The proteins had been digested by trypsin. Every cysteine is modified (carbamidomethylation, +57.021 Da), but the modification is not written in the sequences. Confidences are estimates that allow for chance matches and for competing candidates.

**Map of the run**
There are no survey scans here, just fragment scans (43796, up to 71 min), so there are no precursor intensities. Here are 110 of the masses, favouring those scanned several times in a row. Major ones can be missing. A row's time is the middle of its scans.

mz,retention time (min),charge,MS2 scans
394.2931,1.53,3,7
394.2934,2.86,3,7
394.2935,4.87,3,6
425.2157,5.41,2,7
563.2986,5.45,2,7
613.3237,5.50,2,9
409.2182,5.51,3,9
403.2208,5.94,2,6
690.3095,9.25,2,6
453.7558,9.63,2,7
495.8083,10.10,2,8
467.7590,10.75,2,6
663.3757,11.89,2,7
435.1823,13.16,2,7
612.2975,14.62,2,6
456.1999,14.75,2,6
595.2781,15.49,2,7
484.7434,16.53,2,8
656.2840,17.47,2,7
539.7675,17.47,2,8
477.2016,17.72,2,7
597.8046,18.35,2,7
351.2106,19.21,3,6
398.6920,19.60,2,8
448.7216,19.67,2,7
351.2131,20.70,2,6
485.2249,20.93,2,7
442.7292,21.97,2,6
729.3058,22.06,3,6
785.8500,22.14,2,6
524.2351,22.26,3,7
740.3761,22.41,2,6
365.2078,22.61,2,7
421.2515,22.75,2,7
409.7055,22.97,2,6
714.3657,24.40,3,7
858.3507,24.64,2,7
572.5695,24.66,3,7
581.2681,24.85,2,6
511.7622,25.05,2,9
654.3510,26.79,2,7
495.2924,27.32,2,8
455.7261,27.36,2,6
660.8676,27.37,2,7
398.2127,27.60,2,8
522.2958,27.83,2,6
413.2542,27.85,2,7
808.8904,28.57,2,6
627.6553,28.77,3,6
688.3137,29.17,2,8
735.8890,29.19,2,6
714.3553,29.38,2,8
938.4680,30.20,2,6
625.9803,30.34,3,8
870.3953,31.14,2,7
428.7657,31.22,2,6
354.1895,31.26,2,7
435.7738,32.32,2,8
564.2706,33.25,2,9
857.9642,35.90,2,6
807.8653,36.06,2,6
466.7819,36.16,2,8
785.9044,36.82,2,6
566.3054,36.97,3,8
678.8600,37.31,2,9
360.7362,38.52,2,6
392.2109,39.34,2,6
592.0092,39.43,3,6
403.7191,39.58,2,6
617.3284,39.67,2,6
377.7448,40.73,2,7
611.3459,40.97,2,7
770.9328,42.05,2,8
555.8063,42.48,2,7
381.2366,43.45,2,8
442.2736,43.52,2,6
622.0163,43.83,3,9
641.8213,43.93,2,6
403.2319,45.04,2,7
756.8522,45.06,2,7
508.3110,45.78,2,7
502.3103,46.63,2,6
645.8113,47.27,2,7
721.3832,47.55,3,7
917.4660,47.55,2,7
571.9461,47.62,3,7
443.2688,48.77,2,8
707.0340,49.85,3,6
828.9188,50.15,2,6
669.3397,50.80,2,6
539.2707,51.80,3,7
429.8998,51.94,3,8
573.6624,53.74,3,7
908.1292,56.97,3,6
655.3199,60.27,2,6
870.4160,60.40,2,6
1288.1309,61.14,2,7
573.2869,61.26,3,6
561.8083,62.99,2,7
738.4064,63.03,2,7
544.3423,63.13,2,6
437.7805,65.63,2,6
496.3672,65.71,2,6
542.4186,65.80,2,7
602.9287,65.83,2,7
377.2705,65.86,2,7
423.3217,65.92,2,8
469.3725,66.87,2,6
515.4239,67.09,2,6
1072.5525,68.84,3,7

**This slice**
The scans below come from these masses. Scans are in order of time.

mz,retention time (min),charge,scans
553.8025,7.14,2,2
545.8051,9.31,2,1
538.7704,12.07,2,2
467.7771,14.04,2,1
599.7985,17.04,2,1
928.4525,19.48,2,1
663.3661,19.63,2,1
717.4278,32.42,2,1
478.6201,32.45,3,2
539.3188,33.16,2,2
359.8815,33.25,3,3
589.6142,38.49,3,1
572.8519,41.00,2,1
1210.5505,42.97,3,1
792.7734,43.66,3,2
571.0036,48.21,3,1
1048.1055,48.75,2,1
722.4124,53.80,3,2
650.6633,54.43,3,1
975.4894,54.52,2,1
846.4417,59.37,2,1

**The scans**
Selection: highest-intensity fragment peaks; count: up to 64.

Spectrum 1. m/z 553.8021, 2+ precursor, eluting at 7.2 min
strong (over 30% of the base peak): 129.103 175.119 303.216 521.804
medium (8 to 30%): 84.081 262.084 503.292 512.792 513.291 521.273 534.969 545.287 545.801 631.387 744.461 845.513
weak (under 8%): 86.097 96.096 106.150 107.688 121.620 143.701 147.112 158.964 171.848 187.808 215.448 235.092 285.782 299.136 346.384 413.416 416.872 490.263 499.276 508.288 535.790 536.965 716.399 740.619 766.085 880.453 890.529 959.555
Likeliest peptide: M[Oxidation]NTLKAEKR, near certain
Marked peaks: 521.804 is precursor-CH4SO^2, 303.216 is y2, 175.119 is y1, 84.081 is Imm-K-NH3, 503.292 is y4, 631.387 is y5, 545.287 is precursor-NH3^2, 845.513 is y7, 262.084 is b2, 744.461 is y6, 299.136 is b3-CH4SO, 959.555 is y8, 86.097 is Imm-L/I

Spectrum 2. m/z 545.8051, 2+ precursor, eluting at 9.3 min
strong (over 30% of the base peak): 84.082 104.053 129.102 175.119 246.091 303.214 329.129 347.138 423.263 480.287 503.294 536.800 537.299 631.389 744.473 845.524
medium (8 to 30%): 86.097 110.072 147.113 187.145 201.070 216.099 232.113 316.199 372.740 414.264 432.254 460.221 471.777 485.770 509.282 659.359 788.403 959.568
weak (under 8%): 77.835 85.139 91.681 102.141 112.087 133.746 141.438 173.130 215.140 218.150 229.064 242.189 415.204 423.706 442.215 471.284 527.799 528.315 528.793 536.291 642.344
Compared with scan 1, the neutral mass is about 15.99 Da lighter. The peaks in common include scan 1's y1, y2, y4, y5, y6, y7 and y8. Shifted by that mass: scan 1's b2 to 246.091.
Likeliest peptide: MNTLKAEKR, near certain
Marked peaks: 175.119 is y1, 631.389 is y5, 303.214 is y2, 503.294 is y4, 246.091 is b2, 347.138 is b3, 104.053 is Imm-M, 537.299 is precursor-NH3^2, 536.800 is precursor-H2O^2, 423.263 is y7^2, 744.473 is y6, 480.287 is y8^2, 845.524 is y7, 329.129 is b3-H2O, 84.082 is Imm-K-NH3, 471.777 is y8-NH3^2, 187.145 is internal-TL-CO, 959.568 is y8, 216.099 is internal-NT, 316.199 is y5^2, 788.403 is b7, 414.264 is y7-H2O^2, 460.221 is b4, 432.254 is y3, 372.740 is y6^2, 659.359 is b6, 86.097 is Imm-L/I, 442.215 is b4-H2O, 471.284 is y8-H2O^2, 112.087 is Imm-R-NH3, 229.064 is b2-NH3, 215.140 is internal-TL, 242.189 is internal-LK

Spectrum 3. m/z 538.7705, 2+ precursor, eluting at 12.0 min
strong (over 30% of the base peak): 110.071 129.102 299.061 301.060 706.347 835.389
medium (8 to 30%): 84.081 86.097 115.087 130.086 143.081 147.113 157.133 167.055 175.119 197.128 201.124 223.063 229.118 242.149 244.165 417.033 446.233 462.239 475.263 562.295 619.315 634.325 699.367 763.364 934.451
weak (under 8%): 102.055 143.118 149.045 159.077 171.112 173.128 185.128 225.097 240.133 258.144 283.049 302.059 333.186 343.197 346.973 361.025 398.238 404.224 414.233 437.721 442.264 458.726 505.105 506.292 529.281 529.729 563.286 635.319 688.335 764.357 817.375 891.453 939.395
Likeliest peptide: AAVESGSAAASR, near certain
Marked peaks: 706.347 is y8, 835.389 is y9, 619.315 is y7, 143.081 is b2, 242.149 is b3, 115.087 is a2, 175.119 is y1, 562.295 is y6, 475.263 is y5, 934.451 is y10, 817.375 is y9-H2O, 404.224 is y4, 458.726 is y10-H2O^2, 333.186 is y3, 102.055 is Imm-E, 688.335 is y8-H2O

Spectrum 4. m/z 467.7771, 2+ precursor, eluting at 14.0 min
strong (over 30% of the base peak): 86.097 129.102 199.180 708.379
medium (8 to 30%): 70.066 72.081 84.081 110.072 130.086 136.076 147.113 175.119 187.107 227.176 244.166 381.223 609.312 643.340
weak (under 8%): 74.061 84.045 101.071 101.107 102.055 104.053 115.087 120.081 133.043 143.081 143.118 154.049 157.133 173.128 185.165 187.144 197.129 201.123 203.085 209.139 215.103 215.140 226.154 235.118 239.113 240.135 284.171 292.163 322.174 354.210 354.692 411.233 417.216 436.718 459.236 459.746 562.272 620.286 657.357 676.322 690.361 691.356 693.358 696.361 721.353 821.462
Likeliest peptide: IIVNNPHK, near certain
Marked peaks: 86.097 is Imm-L/I, 129.102 is y1-H2O, 199.180 is a2, 708.379 is y6, 84.081 is Imm-K-NH3, 147.113 is y1, 227.176 is b2, 72.081 is Imm-V, 609.312 is y5, 130.086 is y1-NH3, 381.223 is y3, 110.072 is Imm-H, 70.066 is Imm-P, 411.233 is y7^2, 691.356 is y6-NH3, 235.118 is internal-PH, 284.171 is y2, 821.462 is y7, 354.692 is y6^2, 101.107 is Imm-K

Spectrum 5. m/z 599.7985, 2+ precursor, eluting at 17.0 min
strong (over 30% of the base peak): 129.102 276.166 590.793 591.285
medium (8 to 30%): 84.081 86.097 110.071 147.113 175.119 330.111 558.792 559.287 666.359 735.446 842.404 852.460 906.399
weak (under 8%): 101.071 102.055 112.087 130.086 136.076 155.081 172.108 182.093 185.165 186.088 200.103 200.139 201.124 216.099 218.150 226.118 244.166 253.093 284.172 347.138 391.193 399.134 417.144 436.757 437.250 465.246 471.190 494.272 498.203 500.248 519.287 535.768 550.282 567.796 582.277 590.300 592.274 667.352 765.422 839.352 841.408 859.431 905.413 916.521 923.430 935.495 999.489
Likeliest peptide: QAM[Oxidation]SVFKDTR, near certain
Marked peaks: 276.166 is y2, 591.285 is precursor-NH3^2, 590.793 is precursor-H2O^2, 666.359 is y5, 852.460 is y7, 175.119 is y1, 84.081 is Imm-K-NH3, 906.399 is b8-NH3, 330.111 is b3-NH3, 500.248 is y8^2, 935.495 is y8-CH4SO, 567.796 is precursor-CH4SO^2, 391.193 is y3, 200.103 is b2, 519.287 is y4, 172.108 is a2, 999.489 is y8, 101.071 is a1, 923.430 is b8, 765.422 is y6, 182.093 is b2-H2O, 112.087 is Imm-R-NH3, 535.768 is y9^2, 905.413 is b8-H2O, 417.144 is b4-NH3, 347.138 is b3, 859.431 is b8-CH4SO

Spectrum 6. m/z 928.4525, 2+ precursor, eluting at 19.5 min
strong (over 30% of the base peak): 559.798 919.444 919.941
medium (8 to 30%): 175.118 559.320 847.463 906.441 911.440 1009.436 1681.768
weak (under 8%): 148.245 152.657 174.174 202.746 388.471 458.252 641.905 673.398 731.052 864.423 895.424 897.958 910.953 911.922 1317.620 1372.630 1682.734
Likeliest peptide: none found

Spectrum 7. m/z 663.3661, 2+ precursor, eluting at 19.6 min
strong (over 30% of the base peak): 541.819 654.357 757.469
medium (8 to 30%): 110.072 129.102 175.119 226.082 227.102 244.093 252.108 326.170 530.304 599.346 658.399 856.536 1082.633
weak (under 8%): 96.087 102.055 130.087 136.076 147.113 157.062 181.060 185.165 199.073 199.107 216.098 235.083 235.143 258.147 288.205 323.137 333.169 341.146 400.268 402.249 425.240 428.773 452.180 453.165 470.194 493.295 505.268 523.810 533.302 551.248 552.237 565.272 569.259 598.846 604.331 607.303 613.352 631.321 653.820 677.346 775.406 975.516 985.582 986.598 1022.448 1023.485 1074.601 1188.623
Likeliest peptide: ENPEVVKQNIR, very likely
Marked peaks: 541.819 is y9^2, 654.357 is precursor-H2O^2, 757.469 is y6, 1082.633 is y9, 658.399 is y5, 856.536 is y7, 227.102 is internal-PE, 530.304 is y4, 175.119 is y1, 244.093 is b2, 326.170 is internal-PEV, 226.082 is b2-H2O, 985.582 is y8, 102.055 is a1, 199.107 is internal-PE-CO, 452.180 is b4-H2O, 598.846 is y10^2, 402.249 is y3, 569.259 is b5, 470.194 is b4, 493.295 is y8^2, 453.165 is b4-NH3, 216.098 is a2, 288.205 is y2, 428.773 is y7^2, 551.248 is b5-H2O, 425.240 is internal-PEVV, 533.302 is y9-NH3^2, 323.137 is b3-H2O, 341.146 is b3, 552.237 is b5-NH3

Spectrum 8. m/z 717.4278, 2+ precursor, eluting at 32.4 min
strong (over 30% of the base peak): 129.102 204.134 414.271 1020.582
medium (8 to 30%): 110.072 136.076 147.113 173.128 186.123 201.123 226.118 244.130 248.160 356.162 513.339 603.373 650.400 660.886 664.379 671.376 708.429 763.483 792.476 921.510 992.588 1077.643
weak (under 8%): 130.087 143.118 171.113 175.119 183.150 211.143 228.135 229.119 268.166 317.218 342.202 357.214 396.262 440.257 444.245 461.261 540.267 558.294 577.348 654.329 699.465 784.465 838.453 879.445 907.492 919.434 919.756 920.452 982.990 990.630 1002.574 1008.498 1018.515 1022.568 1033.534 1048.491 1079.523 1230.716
Likeliest peptide: LDKSNIIHVPIGK, near certain
Marked peaks: 414.271 is y4, 129.102 is y1-H2O, 204.134 is y2, 1020.582 is b9, 603.373 is y11^2, 147.113 is y1, 1077.643 is y10, 763.483 is y7, 650.400 is y6, 513.339 is y5, 921.510 is b8, 660.886 is y12^2, 671.376 is b6, 244.130 is internal-DK, 186.123 is y2-H2O, 201.123 is a2, 110.072 is Imm-H, 992.588 is a9, 708.429 is precursor-H2O^2, 183.150 is internal-PI-CO, 558.294 is b5, 784.465 is b7, 143.118 is internal-IG-CO, 317.218 is y3, 396.262 is y4-H2O, 357.214 is b3, 130.087 is y1-NH3, 229.119 is b2, 444.245 is b4, 211.143 is internal-PI, 171.113 is internal-IG, 228.135 is internal-NI, 461.261 is b8^2, 1002.574 is b9-H2O, 268.166 is internal-PIG, 1230.716 is b11

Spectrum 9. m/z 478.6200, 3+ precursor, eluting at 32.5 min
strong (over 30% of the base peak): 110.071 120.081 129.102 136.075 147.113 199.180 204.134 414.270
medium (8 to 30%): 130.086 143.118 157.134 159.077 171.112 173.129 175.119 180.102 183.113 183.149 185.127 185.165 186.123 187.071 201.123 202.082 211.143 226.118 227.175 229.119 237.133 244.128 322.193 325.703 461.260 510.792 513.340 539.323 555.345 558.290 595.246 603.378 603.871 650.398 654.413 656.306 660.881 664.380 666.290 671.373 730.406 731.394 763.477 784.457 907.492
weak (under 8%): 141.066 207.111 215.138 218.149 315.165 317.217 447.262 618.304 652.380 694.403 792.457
Same neutral mass as scan 8, at another charge and at about the same time. Recurring here: scan 8's y2, y3, y4, y5, y6, y7, y11^2 and y12^2.
Likeliest peptide: LDKSNIIHVPIGK, near certain
Marked peaks: 414.270 is y4, 129.102 is y1-H2O, 110.071 is Imm-H, 204.134 is y2, 147.113 is y1, 199.180 is internal-II-CO, 461.260 is b8^2, 650.398 is y6, 671.373 is b6, 201.123 is a2, 130.086 is y1-NH3, 513.340 is y5, 660.881 is y12^2, 558.290 is b5, 229.119 is b2, 186.123 is y2-H2O, 183.149 is internal-PI-CO, 784.457 is b7, 539.323 is y10^2, 603.378 is y11^2, 227.175 is internal-II, 325.703 is y6^2, 143.118 is internal-IG-CO, 237.133 is internal-HV, 202.082 is internal-SN, 510.792 is b9^2, 763.477 is y7, 244.128 is internal-DK, 211.143 is internal-PI, 171.112 is internal-IG, 317.217 is y3, 652.380 is y12-NH3^2, 315.165 is internal-SNI

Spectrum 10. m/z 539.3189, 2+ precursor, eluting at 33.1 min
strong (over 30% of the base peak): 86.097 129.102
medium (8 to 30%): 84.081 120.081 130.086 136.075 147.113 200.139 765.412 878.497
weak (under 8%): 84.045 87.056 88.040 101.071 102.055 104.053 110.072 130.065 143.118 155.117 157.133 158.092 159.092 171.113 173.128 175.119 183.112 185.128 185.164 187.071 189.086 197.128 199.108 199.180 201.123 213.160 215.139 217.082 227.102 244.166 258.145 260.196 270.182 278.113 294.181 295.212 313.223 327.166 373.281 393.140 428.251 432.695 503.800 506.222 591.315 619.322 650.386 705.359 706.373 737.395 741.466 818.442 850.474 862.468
Likeliest peptide: AKIDYNLLK, near certain
Marked peaks: 129.102 is y1-H2O, 86.097 is Imm-L/I, 878.497 is y7, 200.139 is b2, 147.113 is y1, 84.081 is Imm-K-NH3, 136.075 is Imm-Y, 765.412 is y6, 130.086 is y1-NH3, 650.386 is y5, 503.800 is y8^2, 506.222 is internal-IDYN, 260.196 is y2, 313.223 is b3, 183.112 is b2-NH3, 393.140 is internal-DYN, 295.212 is b3-H2O, 244.166 is y4^2, 818.442 is b7, 705.359 is b6, 87.056 is Imm-N, 591.315 is b5, 88.040 is Imm-D, 373.281 is y3, 428.251 is b4, 278.113 is internal-YN

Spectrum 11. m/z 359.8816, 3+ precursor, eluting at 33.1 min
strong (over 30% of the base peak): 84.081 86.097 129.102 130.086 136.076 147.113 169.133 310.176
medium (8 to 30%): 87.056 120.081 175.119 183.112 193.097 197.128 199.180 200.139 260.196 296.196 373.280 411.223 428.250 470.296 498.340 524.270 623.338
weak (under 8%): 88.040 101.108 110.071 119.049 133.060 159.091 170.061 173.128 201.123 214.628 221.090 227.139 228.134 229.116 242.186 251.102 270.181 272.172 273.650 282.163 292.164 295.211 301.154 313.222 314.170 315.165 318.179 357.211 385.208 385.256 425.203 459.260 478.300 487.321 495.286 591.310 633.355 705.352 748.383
Same neutral mass as scan 10, in a different charge state and at about the same time. The peaks in common include that scan's b2, b3, b4, b5, b6, y1, y2 and y3.
Likeliest peptide: AKIDYNLLK, near certain
Marked peaks: 129.102 is y1-H2O, 136.076 is Imm-Y, 86.097 is Imm-L/I, 147.113 is y1, 84.081 is Imm-K-NH3, 130.086 is y1-NH3, 260.196 is y2, 411.223 is b4-NH3, 200.139 is b2, 470.296 is y4-NH3, 428.250 is b4, 87.056 is Imm-N, 373.280 is y3, 183.112 is b2-NH3, 296.196 is b3-NH3, 229.116 is internal-ID, 748.383 is y6-NH3, 495.286 is y8-NH3^2, 633.355 is y5-NH3, 201.123 is internal-ID-CO, 591.310 is b5, 228.134 is internal-NL, 242.186 is y2-H2O, 313.222 is b3, 357.211 is internal-KID, 88.040 is Imm-D, 487.321 is y4, 295.211 is b3-H2O, 101.108 is Imm-K, 214.628 is b4^2, 705.352 is b6

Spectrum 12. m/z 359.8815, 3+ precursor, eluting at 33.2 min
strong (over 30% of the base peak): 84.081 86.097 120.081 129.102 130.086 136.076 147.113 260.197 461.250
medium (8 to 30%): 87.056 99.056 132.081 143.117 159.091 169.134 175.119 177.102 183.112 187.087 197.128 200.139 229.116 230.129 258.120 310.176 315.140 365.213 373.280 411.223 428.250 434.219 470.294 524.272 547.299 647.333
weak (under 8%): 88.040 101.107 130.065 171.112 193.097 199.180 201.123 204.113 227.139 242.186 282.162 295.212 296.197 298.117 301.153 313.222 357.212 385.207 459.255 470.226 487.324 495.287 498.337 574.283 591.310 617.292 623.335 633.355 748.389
The same precursor as scan 11 and at about the same time. Shared peaks include scan 11's b2, b3, b4, b5, y1, y2, y3 and y4.
Likeliest peptide: AKIDYNLLK, near certain
Marked peaks: 86.097 is Imm-L/I, 129.102 is y1-H2O, 136.076 is Imm-Y, 147.113 is y1, 84.081 is Imm-K-NH3, 260.197 is y2, 130.086 is y1-NH3, 428.250 is b4, 470.294 is y4-NH3, 200.139 is b2, 87.056 is Imm-N, 183.112 is b2-NH3, 373.280 is y3, 229.116 is internal-ID, 411.223 is b4-NH3, 88.040 is Imm-D, 748.389 is y6-NH3, 487.324 is y4, 201.123 is internal-ID-CO, 242.186 is y2-H2O, 633.355 is y5-NH3, 296.197 is b3-NH3, 357.212 is internal-KID, 495.287 is y8-NH3^2, 574.283 is b5-NH3, 295.212 is b3-H2O, 313.222 is b3, 101.107 is Imm-K, 591.310 is b5

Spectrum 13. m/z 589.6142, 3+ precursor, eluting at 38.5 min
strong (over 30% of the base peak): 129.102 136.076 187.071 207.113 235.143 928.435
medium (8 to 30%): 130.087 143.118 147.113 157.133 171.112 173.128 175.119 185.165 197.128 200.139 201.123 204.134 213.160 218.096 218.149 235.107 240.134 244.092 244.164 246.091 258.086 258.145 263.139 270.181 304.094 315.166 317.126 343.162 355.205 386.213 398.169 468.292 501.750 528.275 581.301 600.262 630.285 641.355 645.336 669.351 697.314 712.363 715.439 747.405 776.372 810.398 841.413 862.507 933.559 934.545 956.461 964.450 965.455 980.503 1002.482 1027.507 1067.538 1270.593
Likeliest peptide: SFYVGDAVSEEDIHAK, near certain
Marked peaks: 207.113 is a2, 136.076 is Imm-Y, 129.102 is y1-H2O, 928.435 is y8, 235.107 is b2, 147.113 is y1, 201.123 is y2-NH3, 841.413 is y7, 1027.507 is y9, 355.205 is y3, 343.162 is internal-VGDA, 1270.593 is y12, 244.092 is internal-GDA, 130.087 is y1-NH3, 712.363 is y6, 200.139 is y2-H2O, 398.169 is b3, 240.134 is internal-AVS-H2O, 468.292 is y4, 218.149 is y2, 258.145 is internal-AVS

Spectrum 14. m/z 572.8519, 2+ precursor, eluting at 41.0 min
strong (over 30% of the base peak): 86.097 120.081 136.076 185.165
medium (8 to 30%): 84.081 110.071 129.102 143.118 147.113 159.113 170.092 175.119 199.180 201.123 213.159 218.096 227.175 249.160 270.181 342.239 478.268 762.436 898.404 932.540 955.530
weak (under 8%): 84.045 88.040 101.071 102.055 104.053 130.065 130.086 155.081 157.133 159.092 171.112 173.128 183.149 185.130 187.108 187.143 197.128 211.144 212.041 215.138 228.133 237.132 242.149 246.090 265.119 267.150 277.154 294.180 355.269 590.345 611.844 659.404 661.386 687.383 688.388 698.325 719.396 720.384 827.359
Likeliest peptide: VLGITATGATLK, near certain
Marked peaks: 86.097 is Imm-L/I, 185.165 is a2, 129.102 is y1-H2O, 932.540 is y10, 213.159 is b2, 762.436 is y8, 270.181 is b3, 147.113 is y1, 84.081 is Imm-K-NH3, 130.086 is y1-NH3, 661.386 is y7, 590.345 is y6

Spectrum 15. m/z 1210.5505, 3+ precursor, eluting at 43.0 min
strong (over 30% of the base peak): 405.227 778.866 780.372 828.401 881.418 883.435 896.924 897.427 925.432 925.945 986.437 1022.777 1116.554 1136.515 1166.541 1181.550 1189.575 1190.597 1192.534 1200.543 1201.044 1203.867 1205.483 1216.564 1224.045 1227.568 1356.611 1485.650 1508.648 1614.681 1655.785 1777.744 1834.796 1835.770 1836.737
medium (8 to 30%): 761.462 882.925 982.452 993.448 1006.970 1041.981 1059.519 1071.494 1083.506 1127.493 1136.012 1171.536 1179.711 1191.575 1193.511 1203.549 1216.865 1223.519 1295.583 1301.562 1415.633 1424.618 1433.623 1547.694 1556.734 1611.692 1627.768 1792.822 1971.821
Likeliest peptide: GLIYDRPNHDNFNVHGYEEEGSTTTPYDMVR isolated at M+3, very likely
Marked peaks: 1203.867 is precursor-NH3^3, 1834.796 is y16, 780.372 is y6, 897.427 is b15^2 iso1, 1201.044 is b20^2 iso1, 986.437 is y17^2, 1181.550 is b10, 896.924 is b15^2, 1227.568 is y11, 1655.785 is b14, 828.401 is b14^2, 405.227 is y3, 778.866 is b13^2, 1136.515 is b19^2 iso1, 1614.681 is y14, 1485.650 is y13, 1356.611 is y12, 1200.543 is b20^2, 881.418 is y7, 1777.744 is y15, 925.432 is b16^2, 1006.970 is b17^2, 1071.494 is b18^2, 982.452 is y8, 1223.519 is y21^2, 1971.821 is y17, 1083.506 is y9, 1415.633 is b25-NH3^2, 1556.734 is b13, 1203.549 is precursor-H2O^3, 1127.493 is b19-NH3^2, 1792.822 is b15, 1611.692 is b28^2, 1136.012 is b19^2

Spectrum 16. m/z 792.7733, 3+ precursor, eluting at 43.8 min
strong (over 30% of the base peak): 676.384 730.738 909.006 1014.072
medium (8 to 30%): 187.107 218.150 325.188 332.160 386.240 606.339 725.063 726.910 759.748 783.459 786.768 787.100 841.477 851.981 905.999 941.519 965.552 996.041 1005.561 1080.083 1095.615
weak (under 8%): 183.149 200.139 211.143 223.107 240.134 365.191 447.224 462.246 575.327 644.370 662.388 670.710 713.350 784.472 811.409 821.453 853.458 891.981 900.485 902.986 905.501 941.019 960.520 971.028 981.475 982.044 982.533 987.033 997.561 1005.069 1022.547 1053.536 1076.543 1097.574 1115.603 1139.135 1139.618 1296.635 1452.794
Likeliest peptide: VSYPINHIENIVRPISSAPAAK, near certain
Marked peaks: 676.384 is y19^3, 1014.072 is y19^2, 730.738 is y20^3, 909.006 is y17^2, 851.981 is y16^2, 386.240 is y4, 787.100 is precursor-NH3^3, 783.459 is y15^2, 726.910 is y14^2, 996.041 is b18^2, 332.160 is b3-H2O, 218.150 is y2, 759.748 is y21^3, 1080.083 is b20^2, 965.552 is y18^2, 841.477 is y9, 786.768 is precursor-H2O^3, 187.107 is b2, 1095.615 is y20^2, 325.188 is internal-PIN, 1005.561 is y19-NH3^2, 183.149 is internal-PI-CO, 987.033 is b18-H2O^2, 1115.603 is b21^2, 662.388 is y13^2, 811.409 is b7, 240.134 is internal-APA, 960.520 is b17^2, 900.485 is y17-NH3^2, 1005.069 is y19-H2O^2, 200.139 is y2-H2O, 211.143 is internal-PI, 575.327 is internal-PINHI, 447.224 is b4, 365.191 is internal-INH, 462.246 is internal-PINH, 1053.536 is b9

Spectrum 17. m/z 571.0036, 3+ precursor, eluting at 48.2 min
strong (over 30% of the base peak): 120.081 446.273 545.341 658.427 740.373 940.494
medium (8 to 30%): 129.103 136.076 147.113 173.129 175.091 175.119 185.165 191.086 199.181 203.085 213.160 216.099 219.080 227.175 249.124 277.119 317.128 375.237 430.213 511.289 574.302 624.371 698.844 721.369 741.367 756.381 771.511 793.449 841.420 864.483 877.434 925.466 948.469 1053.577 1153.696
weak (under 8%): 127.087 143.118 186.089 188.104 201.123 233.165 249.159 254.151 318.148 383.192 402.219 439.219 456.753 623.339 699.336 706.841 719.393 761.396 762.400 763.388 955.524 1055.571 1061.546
Likeliest peptide: MANLKPDAVIIVATVR, near certain
Marked peaks: 545.341 is y5, 658.427 is y6, 446.273 is y4, 940.494 is b9, 771.511 is y7, 841.420 is b8, 1053.577 is b10, 175.119 is y1, 375.237 is y3, 199.181 is internal-II-CO, 175.091 is a2, 203.085 is b2, 185.165 is internal-VI-CO, 430.213 is b4, 317.128 is b3, 227.175 is internal-II, 1153.696 is y11, 213.160 is internal-VI, 173.129 is internal-TV-CO, 201.123 is internal-TV, 383.192 is internal-PDAV, 402.219 is a4, 186.089 is internal-AN
Apparently also in the isolation window: M[Oxidation]AVGFMLAHPYGFTR, charge 3, m/z 571.94; its peaks: 219.080 is b2, 318.148 is b3, 740.373 is y6, 877.434 is y7, 948.469 is y8

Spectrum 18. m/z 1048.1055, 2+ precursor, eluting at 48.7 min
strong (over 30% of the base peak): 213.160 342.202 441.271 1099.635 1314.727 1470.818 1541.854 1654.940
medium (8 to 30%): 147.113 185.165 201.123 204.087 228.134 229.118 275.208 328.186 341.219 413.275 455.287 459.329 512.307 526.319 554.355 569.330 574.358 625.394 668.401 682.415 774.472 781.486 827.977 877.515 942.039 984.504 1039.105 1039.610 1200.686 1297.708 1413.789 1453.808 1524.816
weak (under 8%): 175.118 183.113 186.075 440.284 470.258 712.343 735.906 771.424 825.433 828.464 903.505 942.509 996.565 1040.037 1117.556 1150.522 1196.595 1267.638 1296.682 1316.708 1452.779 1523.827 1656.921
Likeliest peptide: LVEVIAGVNTPVETVDAIKK, near certain
Marked peaks: 1541.854 is y15, 1470.818 is y14, 342.202 is b3, 441.271 is b4, 1314.727 is y12, 1099.635 is y10, 213.160 is b2, 1654.940 is y16, 682.415 is b7, 1200.686 is y11, 554.355 is b5, 185.165 is a2, 1413.789 is y13, 625.394 is b6, 275.208 is y2, 413.275 is a4, 228.134 is internal-AGV, 1039.610 is precursor-H2O^2 iso1, 459.329 is y4, 229.118 is internal-VE, 1297.708 is y12-NH3, 781.486 is b8, 774.472 is y7, 827.977 is y16^2, 328.186 is internal-VEV, 1039.105 is precursor-H2O^2, 574.358 is y5, 341.219 is internal-VIAG, 201.123 is internal-TV, 1453.808 is y14-NH3, 877.515 is y17^2, 147.113 is y1, 942.039 is y18^2, 1524.816 is y15-NH3, 771.424 is y15^2, 903.505 is y8, 996.565 is b10, 1523.827 is y15-H2O, 735.906 is y14^2, 183.113 is internal-TV-H2O

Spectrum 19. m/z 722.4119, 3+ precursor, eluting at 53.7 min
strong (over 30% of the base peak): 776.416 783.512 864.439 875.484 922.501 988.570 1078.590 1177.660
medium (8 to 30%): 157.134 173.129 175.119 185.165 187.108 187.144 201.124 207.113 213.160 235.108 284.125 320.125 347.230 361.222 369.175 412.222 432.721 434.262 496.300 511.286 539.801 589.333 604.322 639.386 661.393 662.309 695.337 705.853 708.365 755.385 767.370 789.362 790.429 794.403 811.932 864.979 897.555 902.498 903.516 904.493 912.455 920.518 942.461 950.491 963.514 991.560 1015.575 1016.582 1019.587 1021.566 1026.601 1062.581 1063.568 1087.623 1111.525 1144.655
Likeliest peptide: KVPSGGLPADVGVIVDNISTVK, very likely
Marked peaks: 875.484 is y8, 988.570 is y9, 776.416 is y7, 1078.590 is b12, 922.501 is b10, 1177.660 is b13, 1144.655 is y11, 185.165 is internal-VI-CO, 639.386 is b7, 539.801 is b12^2, 284.125 is internal-PAD, 434.262 is y4, 201.124 is internal-IS, 661.393 is y6, 412.222 is internal-PSGGL, 213.160 is internal-VI, 173.129 is internal-IS-CO, 589.333 is b13^2, 1021.566 is b11, 347.230 is y3, 904.493 is b10-H2O, 511.286 is b11^2

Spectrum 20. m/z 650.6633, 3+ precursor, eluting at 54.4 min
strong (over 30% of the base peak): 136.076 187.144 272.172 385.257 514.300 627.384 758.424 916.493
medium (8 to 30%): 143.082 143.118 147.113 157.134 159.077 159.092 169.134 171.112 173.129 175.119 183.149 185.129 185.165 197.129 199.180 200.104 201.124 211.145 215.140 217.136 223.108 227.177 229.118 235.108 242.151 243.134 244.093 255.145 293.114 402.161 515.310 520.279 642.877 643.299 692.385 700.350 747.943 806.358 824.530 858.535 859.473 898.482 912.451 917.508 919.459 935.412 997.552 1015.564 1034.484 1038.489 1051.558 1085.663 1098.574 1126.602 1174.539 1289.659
Likeliest peptide: AAGSDLQYEVGTMIEIPR, very likely
Marked peaks: 627.384 is y5, 514.300 is y4, 916.493 is y8, 136.076 is Imm-Y, 758.424 is y6, 385.257 is y3, 272.172 is y2, 898.482 is y8-H2O, 143.082 is b2, 935.412 is b9, 201.124 is internal-DL-CO, 1015.564 is y9, 859.473 is y7, 175.119 is y1, 997.552 is y9-H2O, 215.140 is internal-IE-CO, 293.114 is internal-YE, 183.149 is internal-IP-CO, 242.151 is internal-LQ, 211.145 is internal-IP, 1289.659 is y11-H2O, 1174.539 is b12-H2O, 255.145 is y2-NH3, 1126.602 is y10-H2O, 243.134 is internal-IE, 229.118 is internal-DL, 1034.484 is b10, 402.161 is b5, 200.104 is b3, 159.077 is internal-GT

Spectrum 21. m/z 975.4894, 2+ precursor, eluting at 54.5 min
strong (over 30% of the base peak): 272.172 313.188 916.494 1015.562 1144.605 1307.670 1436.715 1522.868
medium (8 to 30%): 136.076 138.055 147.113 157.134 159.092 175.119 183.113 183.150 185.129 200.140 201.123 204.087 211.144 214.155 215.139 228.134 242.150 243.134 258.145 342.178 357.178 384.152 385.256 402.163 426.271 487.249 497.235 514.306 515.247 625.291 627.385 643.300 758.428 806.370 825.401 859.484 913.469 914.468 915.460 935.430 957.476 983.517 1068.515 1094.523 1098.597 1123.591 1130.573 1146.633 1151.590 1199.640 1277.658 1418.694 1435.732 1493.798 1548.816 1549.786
Same neutral mass as scan 20, in a different charge state and at about the same time. The peaks in common include scan 20's y1, y2, y3, y4, y5, y6, y8 and y9.
Likeliest peptide: AAGSDLQYEVGTMIEIPR, near certain
Marked peaks: 1307.670 is y11, 916.494 is y8, 1144.605 is y10, 272.172 is y2, 1015.562 is y9, 1435.732 is y12, 136.076 is Imm-Y, 175.119 is y1, 385.256 is y3, 211.144 is internal-IP, 514.306 is y4, 627.385 is y5, 497.235 is b6-H2O, 384.152 is b5-H2O, 643.300 is b7, 183.150 is internal-IP-CO, 242.150 is internal-LQ, 1418.694 is y12-NH3, 758.428 is y6, 402.163 is b5, 1548.816 is y13, 515.247 is b6, 357.178 is internal-DLQ, 243.134 is internal-IE, 806.370 is b8, 625.291 is b7-H2O, 487.249 is a6, 215.139 is internal-IE-CO, 258.145 is internal-VGT, 214.155 is internal-LQ-CO

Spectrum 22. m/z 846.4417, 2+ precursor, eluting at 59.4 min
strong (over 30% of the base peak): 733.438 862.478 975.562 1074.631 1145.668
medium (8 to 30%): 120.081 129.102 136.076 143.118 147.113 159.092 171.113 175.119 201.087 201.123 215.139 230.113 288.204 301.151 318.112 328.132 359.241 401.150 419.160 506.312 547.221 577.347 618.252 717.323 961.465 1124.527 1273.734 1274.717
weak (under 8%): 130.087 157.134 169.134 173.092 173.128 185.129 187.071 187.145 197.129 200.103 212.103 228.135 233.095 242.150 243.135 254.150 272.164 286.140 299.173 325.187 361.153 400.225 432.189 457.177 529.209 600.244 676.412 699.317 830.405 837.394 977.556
Likeliest peptide: unassigned

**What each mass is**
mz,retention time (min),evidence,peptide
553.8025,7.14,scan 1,M[Oxidation]NTLKAEKR
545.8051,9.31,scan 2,MNTLKAEKR
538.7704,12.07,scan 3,AAVESGSAAASR
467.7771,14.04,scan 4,IIVNNPHK
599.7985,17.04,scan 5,QAM[Oxidation]SVFKDTR
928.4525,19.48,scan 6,unknown
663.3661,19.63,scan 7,ENPEVVKQNIR
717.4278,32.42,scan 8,LDKSNIIHVPIGK
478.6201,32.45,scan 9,LDKSNIIHVPIGK
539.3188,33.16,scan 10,AKIDYNLLK
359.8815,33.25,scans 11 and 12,AKIDYNLLK
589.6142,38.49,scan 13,SFYVGDAVSEEDIHAK
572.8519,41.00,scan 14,VLGITATGATLK
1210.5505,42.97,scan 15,GLIYDRPNHDNFNVHGYEEEGSTTTPYDMVR isolated at M+3
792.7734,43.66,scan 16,VSYPINHIENIVRPISSAPAAK
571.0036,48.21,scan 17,MANLKPDAVIIVATVR
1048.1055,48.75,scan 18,LVEVIAGVNTPVETVDAIKK
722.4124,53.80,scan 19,KVPSGGLPADVGVIVDNISTVK
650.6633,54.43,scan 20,AAGSDLQYEVGTMIEIPR
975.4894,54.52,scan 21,AAGSDLQYEVGTMIEIPR
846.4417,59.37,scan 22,unknown